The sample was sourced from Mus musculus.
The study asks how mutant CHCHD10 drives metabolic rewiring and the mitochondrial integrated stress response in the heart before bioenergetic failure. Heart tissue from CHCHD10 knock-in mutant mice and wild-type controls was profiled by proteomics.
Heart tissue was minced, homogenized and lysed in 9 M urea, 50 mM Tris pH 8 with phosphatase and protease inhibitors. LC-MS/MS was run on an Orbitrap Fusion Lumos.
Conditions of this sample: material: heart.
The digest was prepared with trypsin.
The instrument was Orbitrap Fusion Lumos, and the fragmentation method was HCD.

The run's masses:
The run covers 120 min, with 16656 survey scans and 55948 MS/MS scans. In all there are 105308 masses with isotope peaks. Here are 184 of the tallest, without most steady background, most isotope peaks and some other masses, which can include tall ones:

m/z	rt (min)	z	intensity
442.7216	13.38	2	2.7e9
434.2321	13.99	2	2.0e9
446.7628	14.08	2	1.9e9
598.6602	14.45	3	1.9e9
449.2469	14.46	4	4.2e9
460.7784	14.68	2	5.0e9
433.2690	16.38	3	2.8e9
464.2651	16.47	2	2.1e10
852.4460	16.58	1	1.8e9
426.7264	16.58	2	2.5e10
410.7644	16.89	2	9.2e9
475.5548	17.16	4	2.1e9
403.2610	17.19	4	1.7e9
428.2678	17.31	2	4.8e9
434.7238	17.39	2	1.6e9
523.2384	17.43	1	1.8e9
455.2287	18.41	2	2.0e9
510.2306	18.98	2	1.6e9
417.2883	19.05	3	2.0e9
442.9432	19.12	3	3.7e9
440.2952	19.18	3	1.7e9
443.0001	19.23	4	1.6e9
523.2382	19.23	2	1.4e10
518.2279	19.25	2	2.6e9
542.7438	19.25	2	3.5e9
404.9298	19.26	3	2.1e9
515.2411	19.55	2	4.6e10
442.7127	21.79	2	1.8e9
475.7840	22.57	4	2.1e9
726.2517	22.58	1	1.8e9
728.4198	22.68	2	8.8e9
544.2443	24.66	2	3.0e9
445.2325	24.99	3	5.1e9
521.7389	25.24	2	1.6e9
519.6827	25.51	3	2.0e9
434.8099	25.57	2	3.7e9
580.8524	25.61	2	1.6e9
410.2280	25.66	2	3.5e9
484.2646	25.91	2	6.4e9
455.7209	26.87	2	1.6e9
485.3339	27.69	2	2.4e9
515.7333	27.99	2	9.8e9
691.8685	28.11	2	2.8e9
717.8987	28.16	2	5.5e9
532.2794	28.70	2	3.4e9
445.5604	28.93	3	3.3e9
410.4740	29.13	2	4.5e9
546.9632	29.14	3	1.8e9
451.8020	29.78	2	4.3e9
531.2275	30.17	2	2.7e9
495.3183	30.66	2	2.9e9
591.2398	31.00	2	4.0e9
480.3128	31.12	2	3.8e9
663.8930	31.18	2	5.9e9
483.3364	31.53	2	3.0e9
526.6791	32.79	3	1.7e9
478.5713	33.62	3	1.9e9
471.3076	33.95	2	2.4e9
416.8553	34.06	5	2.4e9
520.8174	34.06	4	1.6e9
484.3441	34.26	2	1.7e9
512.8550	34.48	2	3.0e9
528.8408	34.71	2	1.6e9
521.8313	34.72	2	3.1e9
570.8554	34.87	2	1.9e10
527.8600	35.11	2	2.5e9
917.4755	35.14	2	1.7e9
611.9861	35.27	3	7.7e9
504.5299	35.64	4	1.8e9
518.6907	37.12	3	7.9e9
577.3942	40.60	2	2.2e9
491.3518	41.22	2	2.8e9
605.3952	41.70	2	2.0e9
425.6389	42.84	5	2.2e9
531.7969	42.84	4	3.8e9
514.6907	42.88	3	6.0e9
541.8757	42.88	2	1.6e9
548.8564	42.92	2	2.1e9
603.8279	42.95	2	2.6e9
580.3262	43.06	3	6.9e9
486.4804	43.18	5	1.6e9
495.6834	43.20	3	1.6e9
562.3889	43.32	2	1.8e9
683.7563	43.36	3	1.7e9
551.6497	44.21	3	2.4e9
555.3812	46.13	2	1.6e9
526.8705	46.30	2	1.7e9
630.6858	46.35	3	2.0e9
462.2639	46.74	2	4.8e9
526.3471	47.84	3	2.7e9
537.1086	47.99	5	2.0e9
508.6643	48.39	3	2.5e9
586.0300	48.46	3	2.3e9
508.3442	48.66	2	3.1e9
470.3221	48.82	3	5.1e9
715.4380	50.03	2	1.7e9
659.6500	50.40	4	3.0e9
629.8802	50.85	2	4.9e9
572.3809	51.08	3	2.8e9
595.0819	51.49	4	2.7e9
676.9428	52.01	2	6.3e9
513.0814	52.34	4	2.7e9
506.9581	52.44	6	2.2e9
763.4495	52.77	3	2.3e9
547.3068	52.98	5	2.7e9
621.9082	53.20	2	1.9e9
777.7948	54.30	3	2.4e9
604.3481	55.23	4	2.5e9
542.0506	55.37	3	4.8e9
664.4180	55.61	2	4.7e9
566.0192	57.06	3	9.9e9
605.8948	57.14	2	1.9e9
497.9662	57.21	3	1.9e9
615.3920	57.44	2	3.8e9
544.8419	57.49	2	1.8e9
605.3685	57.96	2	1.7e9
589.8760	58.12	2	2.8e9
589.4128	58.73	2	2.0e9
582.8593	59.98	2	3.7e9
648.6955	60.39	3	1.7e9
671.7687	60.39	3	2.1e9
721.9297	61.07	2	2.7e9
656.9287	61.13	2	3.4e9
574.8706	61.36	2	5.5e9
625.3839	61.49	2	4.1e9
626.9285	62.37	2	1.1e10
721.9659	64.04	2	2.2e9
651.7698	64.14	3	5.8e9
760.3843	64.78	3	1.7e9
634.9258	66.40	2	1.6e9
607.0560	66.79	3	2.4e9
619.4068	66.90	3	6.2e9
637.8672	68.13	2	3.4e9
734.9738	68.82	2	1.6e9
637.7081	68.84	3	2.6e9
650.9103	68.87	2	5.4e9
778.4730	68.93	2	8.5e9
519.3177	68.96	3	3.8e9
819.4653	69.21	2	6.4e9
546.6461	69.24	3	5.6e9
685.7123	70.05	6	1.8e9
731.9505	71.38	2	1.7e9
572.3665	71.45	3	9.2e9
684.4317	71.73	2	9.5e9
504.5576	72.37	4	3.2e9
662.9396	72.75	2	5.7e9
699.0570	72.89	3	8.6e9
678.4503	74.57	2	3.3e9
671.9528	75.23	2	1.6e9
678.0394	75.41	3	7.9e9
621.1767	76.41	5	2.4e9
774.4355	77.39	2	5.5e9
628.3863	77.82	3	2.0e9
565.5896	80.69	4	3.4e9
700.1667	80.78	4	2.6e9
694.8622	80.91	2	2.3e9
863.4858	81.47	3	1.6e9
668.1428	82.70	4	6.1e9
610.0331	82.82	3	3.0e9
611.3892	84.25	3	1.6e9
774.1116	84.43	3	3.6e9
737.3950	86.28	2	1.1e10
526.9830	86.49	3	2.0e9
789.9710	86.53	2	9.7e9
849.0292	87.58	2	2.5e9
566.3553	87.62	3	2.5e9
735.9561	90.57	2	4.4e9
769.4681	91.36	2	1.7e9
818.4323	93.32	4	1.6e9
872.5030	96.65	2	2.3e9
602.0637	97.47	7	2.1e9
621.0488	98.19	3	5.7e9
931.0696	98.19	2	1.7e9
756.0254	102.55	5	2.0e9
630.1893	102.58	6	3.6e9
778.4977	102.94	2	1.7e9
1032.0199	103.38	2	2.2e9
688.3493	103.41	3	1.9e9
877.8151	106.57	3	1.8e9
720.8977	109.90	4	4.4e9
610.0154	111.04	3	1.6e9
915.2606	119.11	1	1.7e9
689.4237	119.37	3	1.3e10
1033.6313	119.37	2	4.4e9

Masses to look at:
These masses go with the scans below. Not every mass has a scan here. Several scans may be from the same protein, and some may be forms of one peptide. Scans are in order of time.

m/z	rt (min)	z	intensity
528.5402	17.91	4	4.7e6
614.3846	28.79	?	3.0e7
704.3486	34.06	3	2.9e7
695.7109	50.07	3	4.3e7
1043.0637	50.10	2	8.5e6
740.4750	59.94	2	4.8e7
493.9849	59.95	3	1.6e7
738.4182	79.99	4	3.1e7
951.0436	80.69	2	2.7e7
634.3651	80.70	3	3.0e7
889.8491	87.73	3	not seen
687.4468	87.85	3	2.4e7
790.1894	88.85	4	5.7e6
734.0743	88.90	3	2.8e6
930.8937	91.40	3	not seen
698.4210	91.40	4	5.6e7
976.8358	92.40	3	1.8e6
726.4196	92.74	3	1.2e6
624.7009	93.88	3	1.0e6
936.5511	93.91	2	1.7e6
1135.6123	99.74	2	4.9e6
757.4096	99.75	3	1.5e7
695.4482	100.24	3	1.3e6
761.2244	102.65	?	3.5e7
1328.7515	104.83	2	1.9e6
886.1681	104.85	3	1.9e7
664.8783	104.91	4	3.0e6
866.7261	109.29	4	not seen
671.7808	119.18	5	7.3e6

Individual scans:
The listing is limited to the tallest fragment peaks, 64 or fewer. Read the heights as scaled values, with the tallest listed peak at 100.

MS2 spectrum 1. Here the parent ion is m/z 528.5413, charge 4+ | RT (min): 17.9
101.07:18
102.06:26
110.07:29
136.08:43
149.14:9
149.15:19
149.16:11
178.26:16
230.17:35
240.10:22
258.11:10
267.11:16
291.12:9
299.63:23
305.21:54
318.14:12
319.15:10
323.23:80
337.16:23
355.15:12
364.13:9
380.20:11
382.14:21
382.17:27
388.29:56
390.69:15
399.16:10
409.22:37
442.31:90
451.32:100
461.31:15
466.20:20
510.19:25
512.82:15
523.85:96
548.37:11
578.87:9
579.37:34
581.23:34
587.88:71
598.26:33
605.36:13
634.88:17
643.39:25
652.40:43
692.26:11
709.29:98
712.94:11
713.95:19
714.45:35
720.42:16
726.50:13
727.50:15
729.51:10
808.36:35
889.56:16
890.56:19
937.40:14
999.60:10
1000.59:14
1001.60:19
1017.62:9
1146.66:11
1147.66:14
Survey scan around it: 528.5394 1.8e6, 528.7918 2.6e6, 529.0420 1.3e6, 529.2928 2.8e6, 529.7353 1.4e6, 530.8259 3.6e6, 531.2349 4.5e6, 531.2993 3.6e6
Best candidate: AQHEDQVEQYK(tmtpro)K(tmtpro)
Confidence: 0.99
Protein: Prelamin-A/C (Lmna, P48678)
Annotated peaks: 101.07 [immonium Q] | 102.06 [immonium E] | 110.07 [immonium H] | 136.08 [immonium Y] | 240.10 [internal-EQ-H2O] | 258.11 [internal-EQ] | 267.11 [internal-HE] | 291.12 [b5++] | 305.21 [cleaved tag] | 319.15 [b3-H2O] | 337.16 [b3] | 355.15 [b6++] | 364.13 [internal-HED-H2O] | 382.14 [internal-HED] | 442.31 [y2++] | 451.32 [y1] | 466.20 [b4] | 510.19 [internal-QHED] | 523.85 [y3++] | 579.37 [y4-NH3++] | 581.23 [b5] | 587.88 [y4++] | 643.39 [y5-H2O++] | 652.40 [y5++] | 692.26 [b6-NH3] | 709.29 [b6] | 808.36 [b7] | 937.40 [b8]

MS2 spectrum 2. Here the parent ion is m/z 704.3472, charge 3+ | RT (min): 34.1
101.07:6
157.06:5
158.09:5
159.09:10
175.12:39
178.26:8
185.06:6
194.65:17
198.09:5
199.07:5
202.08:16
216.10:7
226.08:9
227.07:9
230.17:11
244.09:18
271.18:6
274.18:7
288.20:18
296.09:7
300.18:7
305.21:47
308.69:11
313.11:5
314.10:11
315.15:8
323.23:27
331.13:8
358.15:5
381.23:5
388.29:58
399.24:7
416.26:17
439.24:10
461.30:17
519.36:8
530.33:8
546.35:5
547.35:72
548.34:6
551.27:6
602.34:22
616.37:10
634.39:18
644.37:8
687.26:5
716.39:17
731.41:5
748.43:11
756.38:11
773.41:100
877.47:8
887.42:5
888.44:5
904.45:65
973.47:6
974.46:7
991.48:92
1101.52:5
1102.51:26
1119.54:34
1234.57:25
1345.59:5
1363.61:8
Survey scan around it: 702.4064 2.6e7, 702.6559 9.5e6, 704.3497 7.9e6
Best candidate: NK(tmtpro)SNEDQSMGNWQIR
Confidence: 0.99
Protein: Prelamin-A/C (Lmna, P48678)
Annotated peaks: 101.07 [immonium Q] | 158.09 [y1-NH3] | 159.09 [immonium W] | 175.12 [y1] | 198.09 [internal-QS-H2O] | 202.08 [internal-SN] | 216.10 [internal-QS] | 226.08 [internal-NE-H2O] | 244.09 [internal-NE] | 271.18 [y2-NH3] | 274.18 [b2++] | 288.20 [y2] | 305.21 [cleaved tag] | 308.69 [b3-H2O++] | 313.11 [internal-SNE-H2O] | 315.15 [internal-WQ] | 331.13 [internal-SNE] | 358.15 [internal-GNW] | 399.24 [y3-NH3] | 416.26 [y3] | 439.24 [b5++] | 519.36 [a2] | 530.33 [b2-NH3] | 547.35 [b2] | 551.27 [y9-H2O++] | 602.34 [y4] | 616.37 [b3-H2O] | 634.39 [b3] | 716.39 [y5] | 731.41 [b4-NH3] | 748.43 [b4] | 756.38 [y6-NH3] | 773.41 [y6] | 877.47 [b5] | 887.42 [y7-NH3] | 904.45 [y7] | 973.47 [y8-H2O] | 974.46 [y8-NH3] | 991.48 [y8] | 1101.52 [y9-H2O] | 1102.51 [y9-NH3] | 1119.54 [y9] | 1234.57 [y10] | 1345.59 [y11-H2O] | 1363.61 [y11]

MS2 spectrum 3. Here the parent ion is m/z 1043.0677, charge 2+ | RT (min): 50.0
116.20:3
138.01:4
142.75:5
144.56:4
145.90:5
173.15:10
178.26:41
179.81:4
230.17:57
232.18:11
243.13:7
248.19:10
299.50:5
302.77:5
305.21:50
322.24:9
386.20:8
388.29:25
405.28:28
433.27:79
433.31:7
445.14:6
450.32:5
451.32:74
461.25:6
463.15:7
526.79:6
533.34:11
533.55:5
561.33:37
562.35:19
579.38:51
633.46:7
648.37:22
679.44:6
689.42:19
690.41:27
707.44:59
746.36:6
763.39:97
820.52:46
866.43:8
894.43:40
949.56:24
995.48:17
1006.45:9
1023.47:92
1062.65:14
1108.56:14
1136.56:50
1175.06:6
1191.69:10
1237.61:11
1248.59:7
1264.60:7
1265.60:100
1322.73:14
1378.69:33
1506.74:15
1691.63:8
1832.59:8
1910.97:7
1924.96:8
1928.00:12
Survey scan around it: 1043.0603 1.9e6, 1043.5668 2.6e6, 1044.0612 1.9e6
Best candidate: (tmtpro)-QQSDMELEIQQK(tmtpro)
Confidence: 0.99
Protein: Isoleucine--tRNA ligase, mitochondrial (Iars2, Q8BIJ6)
Annotated peaks: 243.13 [internal-EL] | 305.21 [cleaved tag] | 405.28 [a1] | 433.27 [b1] | 433.31 [y1-H2O] | 451.32 [y1] | 463.15 [internal-SDME] | 533.34 [a2] | 561.33 [b2] | 562.35 [y2-NH3] | 579.38 [y2] | 648.37 [b3] | 689.42 [y3-H2O] | 690.41 [y3-NH3] | 707.44 [y3] | 746.36 [b4-NH3] | 763.39 [b4] | 820.52 [y4] | 866.43 [a5] | 894.43 [b5] | 949.56 [y5] | 995.48 [a6] | 1006.45 [b6-NH3] | 1023.47 [b6] | 1062.65 [y6] | 1108.56 [a7] | 1136.56 [b7] | 1191.69 [y7] | 1237.61 [a8] | 1265.60 [b8] | 1322.73 [y8] | 1378.69 [b9] | 1506.74 [b10]

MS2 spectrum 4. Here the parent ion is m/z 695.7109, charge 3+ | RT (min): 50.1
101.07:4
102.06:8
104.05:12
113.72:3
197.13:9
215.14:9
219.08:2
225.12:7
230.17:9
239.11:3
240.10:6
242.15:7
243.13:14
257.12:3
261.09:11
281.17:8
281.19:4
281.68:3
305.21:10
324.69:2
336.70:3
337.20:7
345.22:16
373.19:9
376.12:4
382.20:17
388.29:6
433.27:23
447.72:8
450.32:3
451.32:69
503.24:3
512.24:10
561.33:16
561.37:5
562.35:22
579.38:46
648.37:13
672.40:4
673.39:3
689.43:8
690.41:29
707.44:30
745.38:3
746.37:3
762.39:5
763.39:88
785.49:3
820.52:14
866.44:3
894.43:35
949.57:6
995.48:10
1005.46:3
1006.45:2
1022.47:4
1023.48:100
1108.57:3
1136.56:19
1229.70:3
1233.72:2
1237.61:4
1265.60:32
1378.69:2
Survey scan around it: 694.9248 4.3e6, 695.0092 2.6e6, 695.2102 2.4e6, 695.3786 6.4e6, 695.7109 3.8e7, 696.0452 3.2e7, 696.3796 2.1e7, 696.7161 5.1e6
The same neutral mass as scan 3, at another charge and at about the same time. The peaks in common include scan 3's b7, b8, b9, y1, y2, y3, y4 and y5.
Best candidate: (tmtpro)-QQSDMELEIQQK(tmtpro)
Confidence: 0.99
Protein: Isoleucine--tRNA ligase, mitochondrial (Iars2, Q8BIJ6)
Annotated peaks: 101.07 [immonium Q] | 102.06 [immonium E] | 104.05 [immonium M] | 215.14 [internal-EL-CO] | 225.12 [internal-EL-H2O] | 242.15 [internal-IQ] | 243.13 [internal-EL] | 257.12 [internal-QQ] | 261.09 [internal-ME] | 281.68 [y2-NH3++] | 305.21 [cleaved tag] | 376.12 [internal-DME] | 433.27 [b1] | 451.32 [y1] | 561.33 [b2] | 561.37 [y2-H2O] | 562.35 [y2-NH3] | 579.38 [y2] | 648.37 [b3] | 689.43 [y3-H2O] | 690.41 [y3-NH3] | 707.44 [y3] | 745.38 [b4-H2O] | 746.37 [b4-NH3] | 763.39 [b4] | 820.52 [y4] | 866.44 [a5] | 894.43 [b5] | 949.57 [y5] | 995.48 [a6] | 1005.46 [b6-H2O] | 1006.45 [b6-NH3] | 1023.48 [b6] | 1108.57 [a7] | 1136.56 [b7] | 1237.61 [a8] | 1265.60 [b8] | 1378.69 [b9]

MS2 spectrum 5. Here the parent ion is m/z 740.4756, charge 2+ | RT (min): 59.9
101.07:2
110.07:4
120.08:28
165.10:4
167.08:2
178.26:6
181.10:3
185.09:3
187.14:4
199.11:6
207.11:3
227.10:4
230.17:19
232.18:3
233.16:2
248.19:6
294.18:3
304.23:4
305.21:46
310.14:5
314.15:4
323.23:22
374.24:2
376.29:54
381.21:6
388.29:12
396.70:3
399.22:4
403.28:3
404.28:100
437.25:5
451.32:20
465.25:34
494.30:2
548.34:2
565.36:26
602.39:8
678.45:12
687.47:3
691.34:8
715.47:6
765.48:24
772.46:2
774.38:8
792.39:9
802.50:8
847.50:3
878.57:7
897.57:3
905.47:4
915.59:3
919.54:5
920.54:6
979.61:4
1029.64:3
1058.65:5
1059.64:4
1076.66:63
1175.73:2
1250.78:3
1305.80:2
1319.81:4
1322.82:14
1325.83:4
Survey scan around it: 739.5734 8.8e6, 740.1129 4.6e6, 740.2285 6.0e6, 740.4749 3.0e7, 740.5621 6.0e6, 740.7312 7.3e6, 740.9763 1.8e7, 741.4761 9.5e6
Best candidate: (tmtpro)-VPTISINK(tmtpro)
Confidence: 0.99
Protein: Adenylyl cyclase-associated protein 1 (Cap1, P40124) (or a close relative)
Annotated peaks: 181.10 [internal-PT-H2O] | 199.11 [internal-PT] | 305.21 [cleaved tag] | 374.24 [y4-H2O++] | 376.29 [a1] | 399.22 [internal-PTIS] | 404.28 [b1] | 451.32 [y1] | 548.34 [y2-NH3] | 565.36 [y2] | 602.39 [b3] | 678.45 [y3] | 687.47 [a4] | 715.47 [b4] | 765.48 [y4] | 802.50 [b5] | 878.57 [y5] | 897.57 [b6-H2O] | 915.59 [b6] | 979.61 [y6] | 1029.64 [b7] | 1058.65 [y7-H2O] | 1059.64 [y7-NH3] | 1076.66 [y7]

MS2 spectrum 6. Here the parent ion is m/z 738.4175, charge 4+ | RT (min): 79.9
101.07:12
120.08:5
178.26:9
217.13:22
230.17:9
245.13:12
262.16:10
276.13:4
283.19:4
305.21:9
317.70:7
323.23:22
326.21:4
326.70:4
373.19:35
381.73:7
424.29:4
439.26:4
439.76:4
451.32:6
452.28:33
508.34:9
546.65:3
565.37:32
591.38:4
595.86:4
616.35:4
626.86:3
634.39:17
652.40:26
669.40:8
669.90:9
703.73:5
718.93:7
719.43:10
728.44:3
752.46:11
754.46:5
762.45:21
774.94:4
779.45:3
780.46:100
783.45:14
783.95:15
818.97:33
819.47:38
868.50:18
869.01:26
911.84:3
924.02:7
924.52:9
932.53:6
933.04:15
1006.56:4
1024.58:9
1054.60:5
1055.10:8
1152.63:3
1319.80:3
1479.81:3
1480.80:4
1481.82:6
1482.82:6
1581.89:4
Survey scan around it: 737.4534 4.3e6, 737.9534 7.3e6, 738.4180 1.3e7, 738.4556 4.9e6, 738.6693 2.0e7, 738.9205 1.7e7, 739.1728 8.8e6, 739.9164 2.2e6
Best candidate: not identified

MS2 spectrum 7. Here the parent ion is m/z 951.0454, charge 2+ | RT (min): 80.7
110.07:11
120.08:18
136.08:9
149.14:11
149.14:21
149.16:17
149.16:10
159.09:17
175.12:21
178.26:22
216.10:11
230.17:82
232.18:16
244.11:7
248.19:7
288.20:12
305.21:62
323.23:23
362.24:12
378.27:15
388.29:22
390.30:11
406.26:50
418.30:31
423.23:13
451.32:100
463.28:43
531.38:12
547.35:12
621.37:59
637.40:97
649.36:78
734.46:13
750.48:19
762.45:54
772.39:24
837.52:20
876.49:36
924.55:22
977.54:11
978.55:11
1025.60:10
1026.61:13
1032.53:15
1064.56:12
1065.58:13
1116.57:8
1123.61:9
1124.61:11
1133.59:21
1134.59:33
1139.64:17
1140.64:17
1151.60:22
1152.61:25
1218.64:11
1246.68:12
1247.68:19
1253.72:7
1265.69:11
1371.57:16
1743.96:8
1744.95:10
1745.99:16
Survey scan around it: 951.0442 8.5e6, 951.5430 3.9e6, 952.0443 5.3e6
Best candidate: (tmtpro)-TGWINTSSIWK(tmtpro)
Confidence: 0.99
Protein: Isoleucine--tRNA ligase, mitochondrial (Iars2, Q8BIJ6)
Annotated peaks: 159.09 [immonium W] | 216.10 [internal-NT] | 244.11 [internal-GW] | 305.21 [cleaved tag] | 378.27 [a1] | 406.26 [b1] | 451.32 [y1] | 463.28 [b2] | 621.37 [a3] | 637.40 [y2] | 649.36 [b3] | 734.46 [a4] | 750.48 [y3] | 762.45 [b4] | 837.52 [y4] | 876.49 [b5] | 924.55 [y5] | 977.54 [b6] | 978.55 [b6 iso1] | 1025.60 [y6] | 1026.61 [y6 iso1] | 1064.56 [b7] | 1123.61 [a8] | 1124.61 [a8 iso1] | 1133.59 [b8-H2O] | 1139.64 [y7] | 1140.64 [y7 iso1] | 1151.60 [b8] | 1152.61 [b8 iso1] | 1246.68 [b9-H2O]

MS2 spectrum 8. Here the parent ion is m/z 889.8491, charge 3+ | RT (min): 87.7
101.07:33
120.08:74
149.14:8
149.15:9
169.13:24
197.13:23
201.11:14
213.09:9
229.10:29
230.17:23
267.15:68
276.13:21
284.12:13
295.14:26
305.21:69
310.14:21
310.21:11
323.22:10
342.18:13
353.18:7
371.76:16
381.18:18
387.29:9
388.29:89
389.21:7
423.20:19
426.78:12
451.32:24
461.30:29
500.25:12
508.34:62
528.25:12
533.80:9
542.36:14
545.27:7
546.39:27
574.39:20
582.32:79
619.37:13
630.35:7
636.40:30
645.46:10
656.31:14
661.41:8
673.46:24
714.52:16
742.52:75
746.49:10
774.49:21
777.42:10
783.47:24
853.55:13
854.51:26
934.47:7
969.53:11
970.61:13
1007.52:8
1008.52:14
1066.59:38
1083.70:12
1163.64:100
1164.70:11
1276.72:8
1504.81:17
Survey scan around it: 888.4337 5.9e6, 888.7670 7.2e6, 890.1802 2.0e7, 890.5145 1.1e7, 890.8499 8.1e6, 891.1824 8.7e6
Best candidate: none found

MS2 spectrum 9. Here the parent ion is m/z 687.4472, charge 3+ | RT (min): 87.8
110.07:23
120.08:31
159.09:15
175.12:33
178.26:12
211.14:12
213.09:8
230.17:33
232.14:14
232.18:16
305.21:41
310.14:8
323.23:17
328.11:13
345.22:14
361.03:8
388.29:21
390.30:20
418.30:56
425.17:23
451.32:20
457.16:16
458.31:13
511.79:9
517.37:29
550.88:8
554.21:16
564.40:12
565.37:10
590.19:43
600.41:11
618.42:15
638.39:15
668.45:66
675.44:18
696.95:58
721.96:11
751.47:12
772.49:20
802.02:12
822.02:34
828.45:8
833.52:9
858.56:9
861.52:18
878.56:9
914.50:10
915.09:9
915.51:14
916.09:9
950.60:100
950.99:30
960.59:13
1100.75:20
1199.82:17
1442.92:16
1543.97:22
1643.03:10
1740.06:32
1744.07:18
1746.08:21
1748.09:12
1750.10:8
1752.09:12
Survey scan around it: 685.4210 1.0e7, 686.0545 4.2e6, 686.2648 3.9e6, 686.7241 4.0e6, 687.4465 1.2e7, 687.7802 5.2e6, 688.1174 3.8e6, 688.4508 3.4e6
Best candidate: (tmtpro)-LVTGWVK(tmtpro)PIIIGR
Confidence: 0.99
Protein: Isocitrate dehydrogenase [NADP] cytoplasmic (Idh1, O88844)
Annotated peaks: 159.09 [immonium W] | 175.12 [y1] | 211.14 [internal-PI] | 232.14 [y2] | 305.21 [cleaved tag] | 345.22 [y3] | 390.30 [a1] | 418.30 [b1] | 458.31 [y4] | 517.37 [b2] | 550.88 [y7++] | 600.41 [y8++] | 618.42 [b3] | 668.45 [y6] | 675.44 [b4] | 696.95 [b7++] | 721.96 [y10++] | 772.49 [y11++] | 802.02 [b9++] | 822.02 [y12++] | 833.52 [a5] | 858.56 [b10++] | 861.52 [b5] | 960.59 [b6] | 1100.75 [y7] | 1199.82 [y8] | 1442.92 [y10] | 1543.97 [y11] | 1643.03 [y12]

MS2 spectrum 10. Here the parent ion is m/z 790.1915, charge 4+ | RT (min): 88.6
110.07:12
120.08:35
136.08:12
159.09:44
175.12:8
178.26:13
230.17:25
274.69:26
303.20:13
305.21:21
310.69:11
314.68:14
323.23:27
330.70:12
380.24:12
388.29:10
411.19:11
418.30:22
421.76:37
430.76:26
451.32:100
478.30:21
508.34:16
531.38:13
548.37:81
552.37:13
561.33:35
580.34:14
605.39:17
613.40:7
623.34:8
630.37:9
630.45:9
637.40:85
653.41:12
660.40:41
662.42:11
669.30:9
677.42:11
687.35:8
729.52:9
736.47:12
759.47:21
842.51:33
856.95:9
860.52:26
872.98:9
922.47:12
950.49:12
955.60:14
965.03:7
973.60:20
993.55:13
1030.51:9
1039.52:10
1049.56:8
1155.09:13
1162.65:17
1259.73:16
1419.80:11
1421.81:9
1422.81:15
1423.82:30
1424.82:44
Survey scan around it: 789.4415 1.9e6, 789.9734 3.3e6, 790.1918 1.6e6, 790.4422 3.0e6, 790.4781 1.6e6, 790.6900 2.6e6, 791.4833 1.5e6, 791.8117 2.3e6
Best candidate: (tmtpro)-AGQVVTIWASGAGATHSPPTDLVWK(tmtpro)
Confidence: 0.90
Protein: Prelamin-A/C (Lmna, P48678)
Annotated peaks: 110.07 [immonium H] | 159.09 [immonium W] | 305.21 [cleaved tag] | 310.69 [y2-NH3++] | 411.19 [internal-PPTD] | 451.32 [y1] | 561.33 [b3] | 623.34 [internal-PPTDLV] | 630.37 [y8++] | 637.40 [y2] | 660.40 [b4] | 736.47 [y3] | 759.47 [b5] | 842.51 [b6-H2O] | 860.52 [b6] | 955.60 [b7-H2O] | 973.60 [b7] | 1155.09 [b21++] | 1259.73 [y8]

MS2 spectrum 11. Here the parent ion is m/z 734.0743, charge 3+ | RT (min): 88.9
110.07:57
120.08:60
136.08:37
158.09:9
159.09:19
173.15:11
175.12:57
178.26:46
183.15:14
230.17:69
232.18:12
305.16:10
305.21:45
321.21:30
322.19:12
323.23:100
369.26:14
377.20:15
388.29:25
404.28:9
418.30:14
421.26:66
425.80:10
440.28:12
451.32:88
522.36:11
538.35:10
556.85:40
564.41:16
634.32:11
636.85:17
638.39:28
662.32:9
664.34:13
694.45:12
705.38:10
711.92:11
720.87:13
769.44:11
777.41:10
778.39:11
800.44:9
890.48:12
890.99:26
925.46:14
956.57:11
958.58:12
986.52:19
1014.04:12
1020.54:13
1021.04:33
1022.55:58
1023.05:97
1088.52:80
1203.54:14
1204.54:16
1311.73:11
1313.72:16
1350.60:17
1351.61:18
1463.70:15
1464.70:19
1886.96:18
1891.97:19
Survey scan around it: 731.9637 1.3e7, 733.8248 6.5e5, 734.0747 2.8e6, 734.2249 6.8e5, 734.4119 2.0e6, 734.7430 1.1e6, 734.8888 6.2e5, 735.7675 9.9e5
Best candidate: (tmtpro)-K(tmtpro)LFDYFNQDVFR
Confidence: 0.99
Protein: Inositol polyphosphate-5-phosphatase A (Inpp5a, Q7TNC9)
Annotated peaks: 120.08 [immonium F] | 136.08 [immonium Y] | 158.09 [y1-NH3] | 175.12 [y1] | 305.16 [y2-NH3] | 305.21 [cleaved tag] | 322.19 [y2] | 369.26 [b1++] | 421.26 [y3] | 425.80 [b2++] | 556.85 [b4++] | 638.39 [b5++] | 664.34 [y5] | 711.92 [b6++] | 778.39 [y6] | 890.48 [b9++] | 890.99 [b9++ iso1] | 925.46 [y7] | 1088.52 [y8] | 1203.54 [y9] | 1204.54 [y9 iso1] | 1463.70 [y11] | 1464.70 [y11 iso1]

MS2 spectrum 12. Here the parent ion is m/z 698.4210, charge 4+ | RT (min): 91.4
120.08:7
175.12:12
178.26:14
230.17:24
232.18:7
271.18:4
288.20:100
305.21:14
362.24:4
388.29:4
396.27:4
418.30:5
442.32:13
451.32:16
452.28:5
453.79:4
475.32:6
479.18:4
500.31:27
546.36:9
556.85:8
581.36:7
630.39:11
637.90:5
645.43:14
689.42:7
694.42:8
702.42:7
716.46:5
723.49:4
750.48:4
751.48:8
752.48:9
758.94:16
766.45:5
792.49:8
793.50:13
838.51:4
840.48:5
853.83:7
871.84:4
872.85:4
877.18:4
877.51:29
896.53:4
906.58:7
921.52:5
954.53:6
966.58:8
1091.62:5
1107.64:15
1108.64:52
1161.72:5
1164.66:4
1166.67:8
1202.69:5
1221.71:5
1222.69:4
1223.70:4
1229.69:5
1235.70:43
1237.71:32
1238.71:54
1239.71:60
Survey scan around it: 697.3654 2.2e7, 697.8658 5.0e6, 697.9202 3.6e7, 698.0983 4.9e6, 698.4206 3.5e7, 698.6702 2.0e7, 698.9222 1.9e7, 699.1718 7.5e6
Best candidate: (tmtpro)-FK(tmtpro)DIFQEIYDK(tmtpro)K(tmtpro)
Confidence: 0.99
Protein: Isocitrate dehydrogenase [NADP] cytoplasmic (Idh1, O88844)
Annotated peaks: 120.08 [immonium F] | 305.21 [cleaved tag] | 442.32 [y2++] | 451.32 [y1] | 452.28 [b1] | 500.31 [b3++] | 556.85 [b4++] | 581.36 [y4++] | 630.39 [b5++] | 637.90 [y5++] | 694.42 [b6++] | 702.42 [y6++] | 758.94 [b7++] | 766.45 [y7++] | 896.53 [y9++] | 954.53 [b10++] | 1161.72 [y4]
Looks chimeric with: (tmtpro)-GLAVFISDIR (2+, m/z 697.92): 175.12 [y1] | 288.20 [y2] | 475.32 [b2] | 546.36 [b3] | 645.43 [b4] | 792.49 [b5] | 1107.64 [b8]

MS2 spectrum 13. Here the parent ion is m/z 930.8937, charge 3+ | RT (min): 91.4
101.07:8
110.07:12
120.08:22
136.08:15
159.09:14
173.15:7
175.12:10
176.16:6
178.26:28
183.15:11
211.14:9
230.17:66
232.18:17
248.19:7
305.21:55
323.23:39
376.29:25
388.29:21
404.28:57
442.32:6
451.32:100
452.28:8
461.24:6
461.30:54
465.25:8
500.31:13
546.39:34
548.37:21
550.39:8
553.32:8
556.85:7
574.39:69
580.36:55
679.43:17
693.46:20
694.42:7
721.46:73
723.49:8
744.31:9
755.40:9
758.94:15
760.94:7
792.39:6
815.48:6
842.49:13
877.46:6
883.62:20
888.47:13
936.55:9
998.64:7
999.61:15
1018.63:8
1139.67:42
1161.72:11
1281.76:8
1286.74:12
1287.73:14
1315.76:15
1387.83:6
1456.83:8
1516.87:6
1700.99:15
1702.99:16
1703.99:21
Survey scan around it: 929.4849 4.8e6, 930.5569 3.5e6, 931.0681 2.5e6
The same neutral mass as scan 12, at another charge and at about the same time. The peaks in common include scan 12's b1, b3++, b4++, b6++, b7++, y1, y2++ and y4.
Best candidate: (tmtpro)-FK(tmtpro)DIFQEIYDK(tmtpro)K(tmtpro)
Confidence: 0.99
Protein: Isocitrate dehydrogenase [NADP] cytoplasmic (Idh1, O88844)
Annotated peaks: 101.07 [immonium Q] | 120.08 [immonium F] | 136.08 [immonium Y] | 305.21 [cleaved tag] | 442.32 [y2++] | 451.32 [y1] | 452.28 [b1] | 500.31 [b3++] | 556.85 [b4++] | 694.42 [b6++] | 758.94 [b7++] | 815.48 [b8++] | 883.62 [y2] | 998.64 [y3] | 999.61 [b3] | 1161.72 [y4] | 1387.83 [b6] | 1516.87 [b7]
Looks chimeric with: (tmtpro)-VGIFPISYVEK(tmtpro) (2+, m/z 930.56): 461.30 [b2] | 574.39 [b3] | 580.36 [y2] | 679.43 [y3] | 721.46 [b4] | 1018.63 [b7] | 1139.67 [y7] | 1286.74 [y8]

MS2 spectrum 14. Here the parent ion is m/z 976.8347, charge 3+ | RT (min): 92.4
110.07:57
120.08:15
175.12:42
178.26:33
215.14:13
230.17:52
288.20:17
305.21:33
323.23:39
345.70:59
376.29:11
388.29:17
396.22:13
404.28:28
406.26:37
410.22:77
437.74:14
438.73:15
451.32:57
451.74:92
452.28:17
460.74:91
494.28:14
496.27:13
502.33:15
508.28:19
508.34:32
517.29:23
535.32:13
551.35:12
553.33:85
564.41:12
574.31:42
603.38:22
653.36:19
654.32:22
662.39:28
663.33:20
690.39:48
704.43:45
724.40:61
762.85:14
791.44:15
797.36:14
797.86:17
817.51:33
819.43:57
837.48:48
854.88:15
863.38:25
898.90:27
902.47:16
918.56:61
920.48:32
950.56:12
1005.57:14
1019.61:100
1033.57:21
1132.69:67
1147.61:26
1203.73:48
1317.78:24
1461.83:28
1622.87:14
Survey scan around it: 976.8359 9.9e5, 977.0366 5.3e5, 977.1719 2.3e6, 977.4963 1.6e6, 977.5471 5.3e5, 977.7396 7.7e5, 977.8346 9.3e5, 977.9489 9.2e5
Best candidate: (tmtpro)-TFHETLNC(cam)C(cam)GSNALTTLTTTILR
Confidence: 0.99
Protein: CD81 antigen (Cd81, P35762)
Annotated peaks: 110.07 [immonium H] | 120.08 [immonium F] | 175.12 [y1] | 215.14 [internal-TL] | 288.20 [y2] | 305.21 [cleaved tag] | 345.70 [b3++] | 406.26 [b1] | 410.22 [b4++] | 451.74 [b5-H2O++] | 460.74 [b5++] | 502.33 [y4] | 508.28 [b6-H2O++] | 517.29 [b6++] | 535.32 [b2-H2O] | 553.33 [b2] | 574.31 [b7++] | 603.38 [y5] | 654.32 [b8++] | 662.39 [a3] | 690.39 [b3] | 704.43 [y6] | 762.85 [b10++] | 791.44 [a4] | 797.36 [b11-H2O++] | 797.86 [b11-H2O++ iso1] | 817.51 [y7] | 819.43 [b4] | 854.88 [b12-NH3++] | 863.38 [b12++] | 898.90 [b13++] | 902.47 [b5-H2O] | 918.56 [y8] | 920.48 [b5] | 1005.57 [a6] | 1019.61 [y9] | 1033.57 [b6] | 1132.69 [y10] | 1147.61 [b7] | 1203.73 [y11] | 1317.78 [y12] | 1461.83 [y14]

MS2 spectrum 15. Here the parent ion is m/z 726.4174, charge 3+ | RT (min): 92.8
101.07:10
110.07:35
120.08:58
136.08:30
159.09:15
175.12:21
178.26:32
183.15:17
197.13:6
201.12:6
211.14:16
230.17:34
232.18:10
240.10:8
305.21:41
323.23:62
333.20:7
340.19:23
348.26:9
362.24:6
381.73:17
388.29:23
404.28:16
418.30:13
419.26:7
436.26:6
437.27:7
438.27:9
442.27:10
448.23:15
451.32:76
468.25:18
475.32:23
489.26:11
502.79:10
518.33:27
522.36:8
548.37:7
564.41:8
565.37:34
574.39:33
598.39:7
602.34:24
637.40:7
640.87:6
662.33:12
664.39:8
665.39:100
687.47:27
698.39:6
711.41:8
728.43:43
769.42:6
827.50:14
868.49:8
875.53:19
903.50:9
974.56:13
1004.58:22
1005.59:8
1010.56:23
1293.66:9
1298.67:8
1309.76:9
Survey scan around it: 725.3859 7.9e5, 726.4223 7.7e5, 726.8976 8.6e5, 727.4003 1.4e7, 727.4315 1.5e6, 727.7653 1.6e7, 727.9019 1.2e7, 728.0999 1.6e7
Best candidate: (tmtpro)-NVFPLEQAFVYNK(tmtpro)
Confidence: 0.99
Protein: Alpha-N-acetylglucosaminidase (Naglu, O88325)
Annotated peaks: 101.07 [immonium Q] | 120.08 [immonium F] | 136.08 [immonium Y] | 305.21 [cleaved tag] | 340.19 [internal-PLE] | 419.26 [b1] | 451.32 [y1] | 468.25 [internal-PLEQ] | 518.33 [b2] | 565.37 [y2] | 637.40 [a3] | 665.39 [b3] | 711.41 [y3-NH3] | 728.43 [y3] | 827.50 [y4] | 875.53 [b5] | 974.56 [y5] | 1004.58 [b6]

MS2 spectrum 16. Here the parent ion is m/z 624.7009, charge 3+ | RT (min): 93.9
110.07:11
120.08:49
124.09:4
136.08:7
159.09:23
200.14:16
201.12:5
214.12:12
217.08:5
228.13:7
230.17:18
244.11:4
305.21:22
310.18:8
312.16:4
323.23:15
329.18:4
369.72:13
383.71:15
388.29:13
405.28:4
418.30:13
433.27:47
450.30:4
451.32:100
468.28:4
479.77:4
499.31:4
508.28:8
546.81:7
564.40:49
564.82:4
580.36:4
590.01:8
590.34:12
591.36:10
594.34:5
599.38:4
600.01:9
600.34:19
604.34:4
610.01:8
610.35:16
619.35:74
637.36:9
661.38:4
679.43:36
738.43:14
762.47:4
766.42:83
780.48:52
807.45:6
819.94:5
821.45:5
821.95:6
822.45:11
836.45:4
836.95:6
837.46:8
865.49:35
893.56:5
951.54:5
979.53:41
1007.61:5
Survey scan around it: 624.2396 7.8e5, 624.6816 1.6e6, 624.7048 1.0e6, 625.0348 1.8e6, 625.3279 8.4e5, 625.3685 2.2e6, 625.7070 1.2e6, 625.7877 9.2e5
Best candidate: (tmtpro)-QWFVNITDIK(tmtpro)
Confidence: 0.99
Protein: Isoleucine--tRNA ligase, mitochondrial (Iars2, Q8BIJ6)
Annotated peaks: 120.08 [immonium F] | 159.09 [immonium W] | 200.14 [internal-NI-CO] | 214.12 [internal-VN] | 217.08 [internal-TD] | 228.13 [internal-NI] | 305.21 [cleaved tag] | 329.18 [internal-NIT] | 405.28 [a1] | 433.27 [b1] | 451.32 [y1] | 564.40 [y2] | 591.36 [a2] | 619.35 [b2] | 679.43 [y3] | 738.43 [a3] | 762.47 [y4-H2O] | 766.42 [b3] | 780.48 [y4] | 865.49 [b4] | 893.56 [y5] | 951.54 [a5] | 979.53 [b5] | 1007.61 [y6]

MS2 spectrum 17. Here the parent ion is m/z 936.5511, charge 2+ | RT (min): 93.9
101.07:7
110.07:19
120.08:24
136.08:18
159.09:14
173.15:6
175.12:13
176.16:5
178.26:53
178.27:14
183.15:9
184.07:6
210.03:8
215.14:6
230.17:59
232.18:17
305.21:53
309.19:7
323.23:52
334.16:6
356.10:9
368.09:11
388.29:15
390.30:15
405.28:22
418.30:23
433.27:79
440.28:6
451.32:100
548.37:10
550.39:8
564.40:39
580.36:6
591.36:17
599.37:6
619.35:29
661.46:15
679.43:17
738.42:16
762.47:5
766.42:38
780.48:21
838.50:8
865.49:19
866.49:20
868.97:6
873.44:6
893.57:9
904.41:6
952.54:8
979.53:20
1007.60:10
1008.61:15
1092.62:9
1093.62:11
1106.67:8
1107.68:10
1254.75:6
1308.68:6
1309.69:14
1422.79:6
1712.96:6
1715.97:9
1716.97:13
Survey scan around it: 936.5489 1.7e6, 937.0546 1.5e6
The same neutral mass as scan 16, in a different charge state and at about the same time. Shared peaks include scan 16's b4, b5, y1, y2, y3, y4, y5 and y6.
Best candidate: (tmtpro)-QWFVNITDIK(tmtpro)
Confidence: 0.99
Protein: Isoleucine--tRNA ligase, mitochondrial (Iars2, Q8BIJ6)
Annotated peaks: 101.07 [immonium Q] | 120.08 [immonium F] | 159.09 [immonium W] | 215.14 [internal-IT] | 305.21 [cleaved tag] | 334.16 [internal-WF] | 405.28 [a1] | 433.27 [b1] | 451.32 [y1] | 564.40 [y2] | 591.36 [a2] | 619.35 [b2] | 679.43 [y3] | 738.42 [a3] | 762.47 [y4-H2O] | 766.42 [b3] | 780.48 [y4] | 865.49 [b4] | 866.49 [b4 iso1] | 893.57 [y5] | 979.53 [b5] | 1007.60 [y6] | 1092.62 [b6] | 1093.62 [b6 iso1] | 1106.67 [y7] | 1107.68 [y7 iso1] | 1308.68 [b8] | 1422.79 [y9-NH3]

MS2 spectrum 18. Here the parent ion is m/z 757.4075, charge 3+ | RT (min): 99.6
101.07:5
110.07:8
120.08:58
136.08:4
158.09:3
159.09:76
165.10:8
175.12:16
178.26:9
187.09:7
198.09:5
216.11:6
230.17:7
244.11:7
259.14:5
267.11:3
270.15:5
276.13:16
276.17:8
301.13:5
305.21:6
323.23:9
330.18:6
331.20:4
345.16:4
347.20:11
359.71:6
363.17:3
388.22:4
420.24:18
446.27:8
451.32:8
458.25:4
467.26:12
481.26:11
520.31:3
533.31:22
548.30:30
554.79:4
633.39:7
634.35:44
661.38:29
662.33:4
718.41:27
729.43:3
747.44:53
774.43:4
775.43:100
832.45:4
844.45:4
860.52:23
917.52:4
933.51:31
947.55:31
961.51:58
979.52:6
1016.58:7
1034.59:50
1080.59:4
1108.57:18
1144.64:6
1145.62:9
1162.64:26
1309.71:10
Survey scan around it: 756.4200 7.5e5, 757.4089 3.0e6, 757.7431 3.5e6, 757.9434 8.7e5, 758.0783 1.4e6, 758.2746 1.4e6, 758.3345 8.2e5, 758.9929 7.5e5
Best candidate: (tmtpro)-DQLGGWFQSSLLTSVATR
Confidence: 0.99
Protein: Isoleucine--tRNA ligase, mitochondrial (Iars2, Q8BIJ6)
Annotated peaks: 101.07 [immonium Q] | 120.08 [immonium F] | 158.09 [y1-NH3] | 159.09 [immonium W] | 165.10 [y3-H2O++] | 175.12 [y1] | 216.11 [internal-GW-CO] | 244.11 [internal-GW] | 259.14 [y2-NH3] | 276.13 [internal-FQ] | 276.17 [y2] | 301.13 [internal-GGW] | 305.21 [cleaved tag] | 330.18 [y3-NH3] | 345.16 [internal-FQS-H2O] | 347.20 [y3] | 363.17 [internal-FQS] | 420.24 [b1] | 446.27 [y4] | 520.31 [a2] | 533.31 [y5] | 548.30 [b2] | 633.39 [a3] | 634.35 [y6] | 661.38 [b3] | 718.41 [b4] | 729.43 [y7-H2O] | 747.44 [y7] | 775.43 [b5] | 860.52 [y8] | 933.51 [a6] | 947.55 [y9] | 961.51 [b6] | 1016.58 [y10-H2O] | 1034.59 [y10] | 1080.59 [a7] | 1108.57 [b7] | 1144.64 [y11-H2O] | 1145.62 [y11-NH3] | 1162.64 [y11] | 1309.71 [y12]

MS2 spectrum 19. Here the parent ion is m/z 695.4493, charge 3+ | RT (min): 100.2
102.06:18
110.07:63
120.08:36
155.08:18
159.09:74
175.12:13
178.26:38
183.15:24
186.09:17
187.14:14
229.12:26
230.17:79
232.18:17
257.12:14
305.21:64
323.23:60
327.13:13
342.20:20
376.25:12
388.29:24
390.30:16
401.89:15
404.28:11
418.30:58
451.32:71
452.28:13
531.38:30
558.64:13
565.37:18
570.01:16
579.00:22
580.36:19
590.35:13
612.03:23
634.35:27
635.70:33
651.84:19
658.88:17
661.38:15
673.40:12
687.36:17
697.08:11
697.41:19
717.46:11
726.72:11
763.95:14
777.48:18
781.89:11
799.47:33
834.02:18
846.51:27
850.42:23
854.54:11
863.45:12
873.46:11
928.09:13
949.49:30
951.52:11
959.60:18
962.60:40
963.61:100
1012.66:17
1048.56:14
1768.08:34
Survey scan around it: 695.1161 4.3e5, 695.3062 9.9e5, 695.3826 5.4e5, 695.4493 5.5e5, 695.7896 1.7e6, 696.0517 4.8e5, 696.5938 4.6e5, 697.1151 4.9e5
Best candidate: (tmtpro)-IIWELIK(tmtpro)EK(tmtpro)
Confidence: 0.99
Protein: Isocitrate dehydrogenase [NADP] cytoplasmic (Idh1, O88844)
Annotated peaks: 102.06 [immonium E] | 159.09 [immonium W] | 305.21 [cleaved tag] | 390.30 [a1] | 418.30 [b1] | 451.32 [y1] | 531.38 [b2] | 580.36 [y2] | 717.46 [b3] | 777.48 [y7++] | 834.02 [y8++] | 846.51 [b4] | 959.60 [b5] | 1012.66 [y3]

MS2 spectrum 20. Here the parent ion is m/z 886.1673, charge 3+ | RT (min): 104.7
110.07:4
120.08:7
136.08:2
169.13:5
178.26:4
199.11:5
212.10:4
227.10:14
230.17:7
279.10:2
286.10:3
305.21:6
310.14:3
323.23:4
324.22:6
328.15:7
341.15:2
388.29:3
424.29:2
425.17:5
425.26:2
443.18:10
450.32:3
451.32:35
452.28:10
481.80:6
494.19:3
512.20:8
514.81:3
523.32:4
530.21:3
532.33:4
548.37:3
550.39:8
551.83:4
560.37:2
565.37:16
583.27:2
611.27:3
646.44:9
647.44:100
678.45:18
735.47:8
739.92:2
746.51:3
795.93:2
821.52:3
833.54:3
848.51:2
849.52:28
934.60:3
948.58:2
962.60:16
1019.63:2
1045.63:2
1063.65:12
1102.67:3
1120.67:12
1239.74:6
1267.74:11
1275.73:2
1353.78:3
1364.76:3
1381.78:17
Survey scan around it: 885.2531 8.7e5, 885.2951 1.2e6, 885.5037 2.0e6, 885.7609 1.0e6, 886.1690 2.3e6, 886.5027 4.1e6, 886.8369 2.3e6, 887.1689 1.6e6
Best candidate: (tmtpro)-FLLGNLTGFNPETDSVPVK(tmtpro)
Confidence: 0.99
Protein: Isoleucine--tRNA ligase, mitochondrial (Iars2, Q8BIJ6)
Annotated peaks: 120.08 [immonium F] | 199.11 [internal-PE-CO] | 212.10 [internal-NP] | 227.10 [internal-PE] | 305.21 [cleaved tag] | 310.14 [internal-PET-H2O] | 324.22 [y3++] | 328.15 [internal-PET] | 341.15 [internal-NPE] | 424.29 [a1] | 443.18 [internal-PETD] | 451.32 [y1] | 452.28 [b1] | 530.21 [internal-PETDS] | 550.39 [y2] | 565.37 [b2] | 647.44 [y3] | 678.45 [b3] | 735.47 [b4] | 746.51 [y4] | 821.52 [a5] | 833.54 [y5] | 849.52 [b5] | 934.60 [a6] | 948.58 [y6] | 962.60 [b6] | 1045.63 [b7-H2O] | 1063.65 [b7] | 1102.67 [b8-H2O] | 1120.67 [b8] | 1239.74 [a9] | 1267.74 [b9] | 1353.78 [a10] | 1364.76 [b10-NH3] | 1381.78 [b10]

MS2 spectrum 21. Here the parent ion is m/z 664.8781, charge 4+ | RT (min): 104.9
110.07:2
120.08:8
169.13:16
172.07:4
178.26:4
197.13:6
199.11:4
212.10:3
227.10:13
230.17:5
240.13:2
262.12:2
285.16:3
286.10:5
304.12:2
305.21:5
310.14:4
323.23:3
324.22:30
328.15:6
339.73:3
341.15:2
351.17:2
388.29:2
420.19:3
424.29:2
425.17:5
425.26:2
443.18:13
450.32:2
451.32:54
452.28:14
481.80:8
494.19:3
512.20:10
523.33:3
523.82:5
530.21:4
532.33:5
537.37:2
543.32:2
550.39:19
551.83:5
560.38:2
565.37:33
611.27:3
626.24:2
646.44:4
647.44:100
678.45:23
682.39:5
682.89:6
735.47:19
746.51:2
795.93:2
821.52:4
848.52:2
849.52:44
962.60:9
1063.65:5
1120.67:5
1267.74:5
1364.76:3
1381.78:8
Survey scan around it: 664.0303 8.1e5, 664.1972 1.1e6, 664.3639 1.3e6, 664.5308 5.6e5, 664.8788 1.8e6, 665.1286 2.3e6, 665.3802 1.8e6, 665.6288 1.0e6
The same neutral mass as scan 20, at another charge and at about the same time. The peaks in common include scan 20's b8, b9, b10, y1, y2, y3, y3++ and y4.
Best candidate: (tmtpro)-FLLGNLTGFNPETDSVPVK(tmtpro)
Confidence: 0.99
Protein: Isoleucine--tRNA ligase, mitochondrial (Iars2, Q8BIJ6)
Annotated peaks: 120.08 [immonium F] | 169.13 [internal-VP-CO] | 172.07 [internal-GN] | 197.13 [internal-VP] | 199.11 [internal-PE-CO] | 212.10 [internal-NP] | 227.10 [internal-PE] | 262.12 [internal-FN] | 285.16 [internal-LGN] | 286.10 [internal-TDS-H2O] | 304.12 [internal-TDS] | 305.21 [cleaved tag] | 310.14 [internal-PET-H2O] | 324.22 [y3++] | 328.15 [internal-PET] | 341.15 [internal-NPE] | 420.19 [internal-TGFN] | 424.29 [a1] | 443.18 [internal-PETD] | 451.32 [y1] | 452.28 [b1] | 530.21 [internal-PETDS] | 537.37 [a2] | 550.39 [y2] | 565.37 [b2] | 647.44 [y3] | 678.45 [b3] | 735.47 [b4] | 746.51 [y4] | 821.52 [a5] | 849.52 [b5] | 962.60 [b6] | 1063.65 [b7] | 1120.67 [b8] | 1267.74 [b9] | 1364.76 [b10-NH3] | 1381.78 [b10]

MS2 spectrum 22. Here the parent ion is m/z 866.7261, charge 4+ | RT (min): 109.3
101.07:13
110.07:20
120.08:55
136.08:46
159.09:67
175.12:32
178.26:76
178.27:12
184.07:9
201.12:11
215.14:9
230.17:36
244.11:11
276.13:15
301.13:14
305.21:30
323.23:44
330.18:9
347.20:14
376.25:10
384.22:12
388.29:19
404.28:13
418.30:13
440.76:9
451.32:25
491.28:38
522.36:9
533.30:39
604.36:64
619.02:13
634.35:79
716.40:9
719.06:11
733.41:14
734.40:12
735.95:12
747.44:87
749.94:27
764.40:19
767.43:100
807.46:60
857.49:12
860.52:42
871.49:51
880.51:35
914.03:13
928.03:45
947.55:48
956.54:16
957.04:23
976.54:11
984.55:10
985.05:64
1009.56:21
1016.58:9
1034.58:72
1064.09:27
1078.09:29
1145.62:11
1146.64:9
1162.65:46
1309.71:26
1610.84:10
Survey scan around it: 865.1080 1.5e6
Against scan 18, this peptide measures about 1193.67 Da heavier. The peaks in common include that scan's y5, y6, y7, y8, y9, y10, y11 and y12.
Best candidate: (tmtpro)-ADLYLEGK(tmtpro)DQLGGWFQSSLLTSVATR
Confidence: 0.99
Protein: Isoleucine--tRNA ligase, mitochondrial (Iars2, Q8BIJ6)
Annotated peaks: 101.07 [immonium Q] | 120.08 [immonium F] | 136.08 [immonium Y] | 159.09 [immonium W] | 175.12 [y1] | 201.12 [internal-SL] | 215.14 [internal-LT] | 244.11 [internal-GW] | 276.13 [internal-FQ] | 301.13 [internal-GGW] | 305.21 [cleaved tag] | 330.18 [y3-NH3] | 347.20 [y3] | 376.25 [b1] | 491.28 [b2] | 533.30 [y5] | 604.36 [b3] | 634.35 [y6] | 733.41 [internal-GK(tmtpro)DQ] | 734.40 [internal-EGK(tmtpro)D] | 747.44 [y7] | 749.94 [b8++] | 767.43 [b4] | 807.46 [b9++] | 860.52 [y8] | 871.49 [b10++] | 880.51 [b5] | 928.03 [b11++] | 947.55 [y9] | 956.54 [b12++] | 957.04 [b12++ iso1] | 976.54 [b13-NH3++] | 985.05 [b13++] | 1009.56 [b6] | 1016.58 [y10-H2O] | 1034.58 [y10] | 1078.09 [b14++] | 1145.62 [y11-NH3] | 1162.65 [y11] | 1309.71 [y12]

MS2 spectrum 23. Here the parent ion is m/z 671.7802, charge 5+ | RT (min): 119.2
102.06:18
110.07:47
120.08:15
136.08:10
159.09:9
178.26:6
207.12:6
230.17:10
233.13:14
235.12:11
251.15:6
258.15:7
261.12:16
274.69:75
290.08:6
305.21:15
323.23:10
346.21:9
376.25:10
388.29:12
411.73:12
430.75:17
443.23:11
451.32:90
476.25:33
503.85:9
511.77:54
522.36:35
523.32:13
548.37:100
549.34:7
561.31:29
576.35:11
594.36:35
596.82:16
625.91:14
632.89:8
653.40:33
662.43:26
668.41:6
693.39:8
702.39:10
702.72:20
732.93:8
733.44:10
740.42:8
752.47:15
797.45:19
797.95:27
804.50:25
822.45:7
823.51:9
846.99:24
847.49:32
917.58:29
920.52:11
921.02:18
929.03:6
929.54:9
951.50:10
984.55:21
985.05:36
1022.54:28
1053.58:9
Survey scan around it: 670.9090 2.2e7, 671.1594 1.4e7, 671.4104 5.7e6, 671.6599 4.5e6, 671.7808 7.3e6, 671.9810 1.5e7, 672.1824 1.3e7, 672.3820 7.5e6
Best candidate: (tmtpro)-AFAPILPHLAEEVFQHIPYVTEPK(tmtpro)
Confidence: 0.99
Protein: Isoleucine--tRNA ligase, mitochondrial (Iars2, Q8BIJ6)
Annotated peaks: 102.06 [immonium E] | 110.07 [immonium H] | 120.08 [immonium F] | 136.08 [immonium Y] | 207.12 [internal-PH-CO] | 233.13 [internal-PY-CO] | 235.12 [internal-PH] | 251.15 [internal-HL] | 261.12 [internal-PY] | 274.69 [y2++] | 305.21 [cleaved tag] | 376.25 [b1] | 451.32 [y1] | 523.32 [b2] | 548.37 [y2] | 576.35 [b8++] | 594.36 [b3] | 632.89 [b9++] | 668.41 [b10++] | 702.39 [b16+++] | 702.72 [b16+++ iso1] | 732.93 [b11++] | 733.44 [b11++ iso1] | 797.45 [b12++] | 797.95 [b12++ iso1] | 804.50 [b5] | 846.99 [b13++] | 847.49 [b13++ iso1] | 917.58 [b6] | 920.52 [b14++] | 921.02 [b14++ iso1] | 984.55 [b15++] | 985.05 [b15++ iso1]

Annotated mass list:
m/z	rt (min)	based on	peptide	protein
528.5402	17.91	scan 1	AQHEDQVEQYK(tmtpro)K(tmtpro)	Lmna
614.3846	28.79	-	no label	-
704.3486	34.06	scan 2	NK(tmtpro)SNEDQSMGNWQIR	Lmna
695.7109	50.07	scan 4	(tmtpro)-QQSDMELEIQQK(tmtpro)	Iars2
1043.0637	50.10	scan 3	(tmtpro)-QQSDMELEIQQK(tmtpro)	Iars2
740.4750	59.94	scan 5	(tmtpro)-VPTISINK(tmtpro)	Cap1 (or a close relative)
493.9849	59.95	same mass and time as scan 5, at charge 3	(tmtpro)-VPTISINK(tmtpro)	Cap1 (or a close relative)
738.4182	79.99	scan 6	no label	-
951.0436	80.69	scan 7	(tmtpro)-TGWINTSSIWK(tmtpro)	Iars2
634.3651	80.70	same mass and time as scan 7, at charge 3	(tmtpro)-TGWINTSSIWK(tmtpro)	Iars2
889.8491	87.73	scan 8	no label	-
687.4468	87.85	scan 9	(tmtpro)-LVTGWVK(tmtpro)PIIIGR	Idh1
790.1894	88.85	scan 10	(tmtpro)-AGQVVTIWASGAGATHSPPTDLVWK(tmtpro)	Lmna
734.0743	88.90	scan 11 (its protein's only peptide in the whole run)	(tmtpro)-K(tmtpro)LFDYFNQDVFR	Inpp5a (rests on one peptide)
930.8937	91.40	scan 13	(tmtpro)-FK(tmtpro)DIFQEIYDK(tmtpro)K(tmtpro)	Idh1
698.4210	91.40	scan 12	(tmtpro)-FK(tmtpro)DIFQEIYDK(tmtpro)K(tmtpro)	Idh1
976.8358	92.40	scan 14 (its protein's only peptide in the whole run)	(tmtpro)-TFHETLNC(cam)C(cam)GSNALTTLTTTILR	Cd81 (rests on one peptide)
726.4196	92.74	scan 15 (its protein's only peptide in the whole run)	(tmtpro)-NVFPLEQAFVYNK(tmtpro)	Naglu (rests on one peptide)
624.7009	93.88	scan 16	(tmtpro)-QWFVNITDIK(tmtpro)	Iars2
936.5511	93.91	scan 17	(tmtpro)-QWFVNITDIK(tmtpro)	Iars2
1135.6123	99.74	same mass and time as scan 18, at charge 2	(tmtpro)-DQLGGWFQSSLLTSVATR	Iars2
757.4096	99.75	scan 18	(tmtpro)-DQLGGWFQSSLLTSVATR	Iars2
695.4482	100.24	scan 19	(tmtpro)-IIWELIK(tmtpro)EK(tmtpro)	Idh1
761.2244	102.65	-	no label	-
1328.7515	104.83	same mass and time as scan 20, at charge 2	(tmtpro)-FLLGNLTGFNPETDSVPVK(tmtpro)	Iars2
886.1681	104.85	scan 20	(tmtpro)-FLLGNLTGFNPETDSVPVK(tmtpro)	Iars2
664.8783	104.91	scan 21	(tmtpro)-FLLGNLTGFNPETDSVPVK(tmtpro)	Iars2
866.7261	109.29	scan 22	(tmtpro)-ADLYLEGK(tmtpro)DQLGGWFQSSLLTSVATR	Iars2
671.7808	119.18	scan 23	(tmtpro)-AFAPILPHLAEEVFQHIPYVTEPK(tmtpro)	Iars2

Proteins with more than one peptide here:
- Scans 1, 2 and 10: 3 peptides of Prelamin-A/C (Lmna, P48678). These scans cover residues 250-261, 456-470 and 491-515 of its 665 residues.
- Scans 3, 4, 7, 16, 17, 18, 20, 21, 22 and 23: 7 peptides of Isoleucine--tRNA ligase, mitochondrial (Iars2, Q8BIJ6). These scans cover residues 79-90, 480-489, 618-643, 732-750, 833-856 and 861-871 of its 1012 residues.
- Scans 9, 12, 13 and 19: 3 peptides of Isocitrate dehydrogenase [NADP] cytoplasmic (Idh1, O88844). These scans cover residues 21-29, 120-132 and 223-234 of its 414 residues.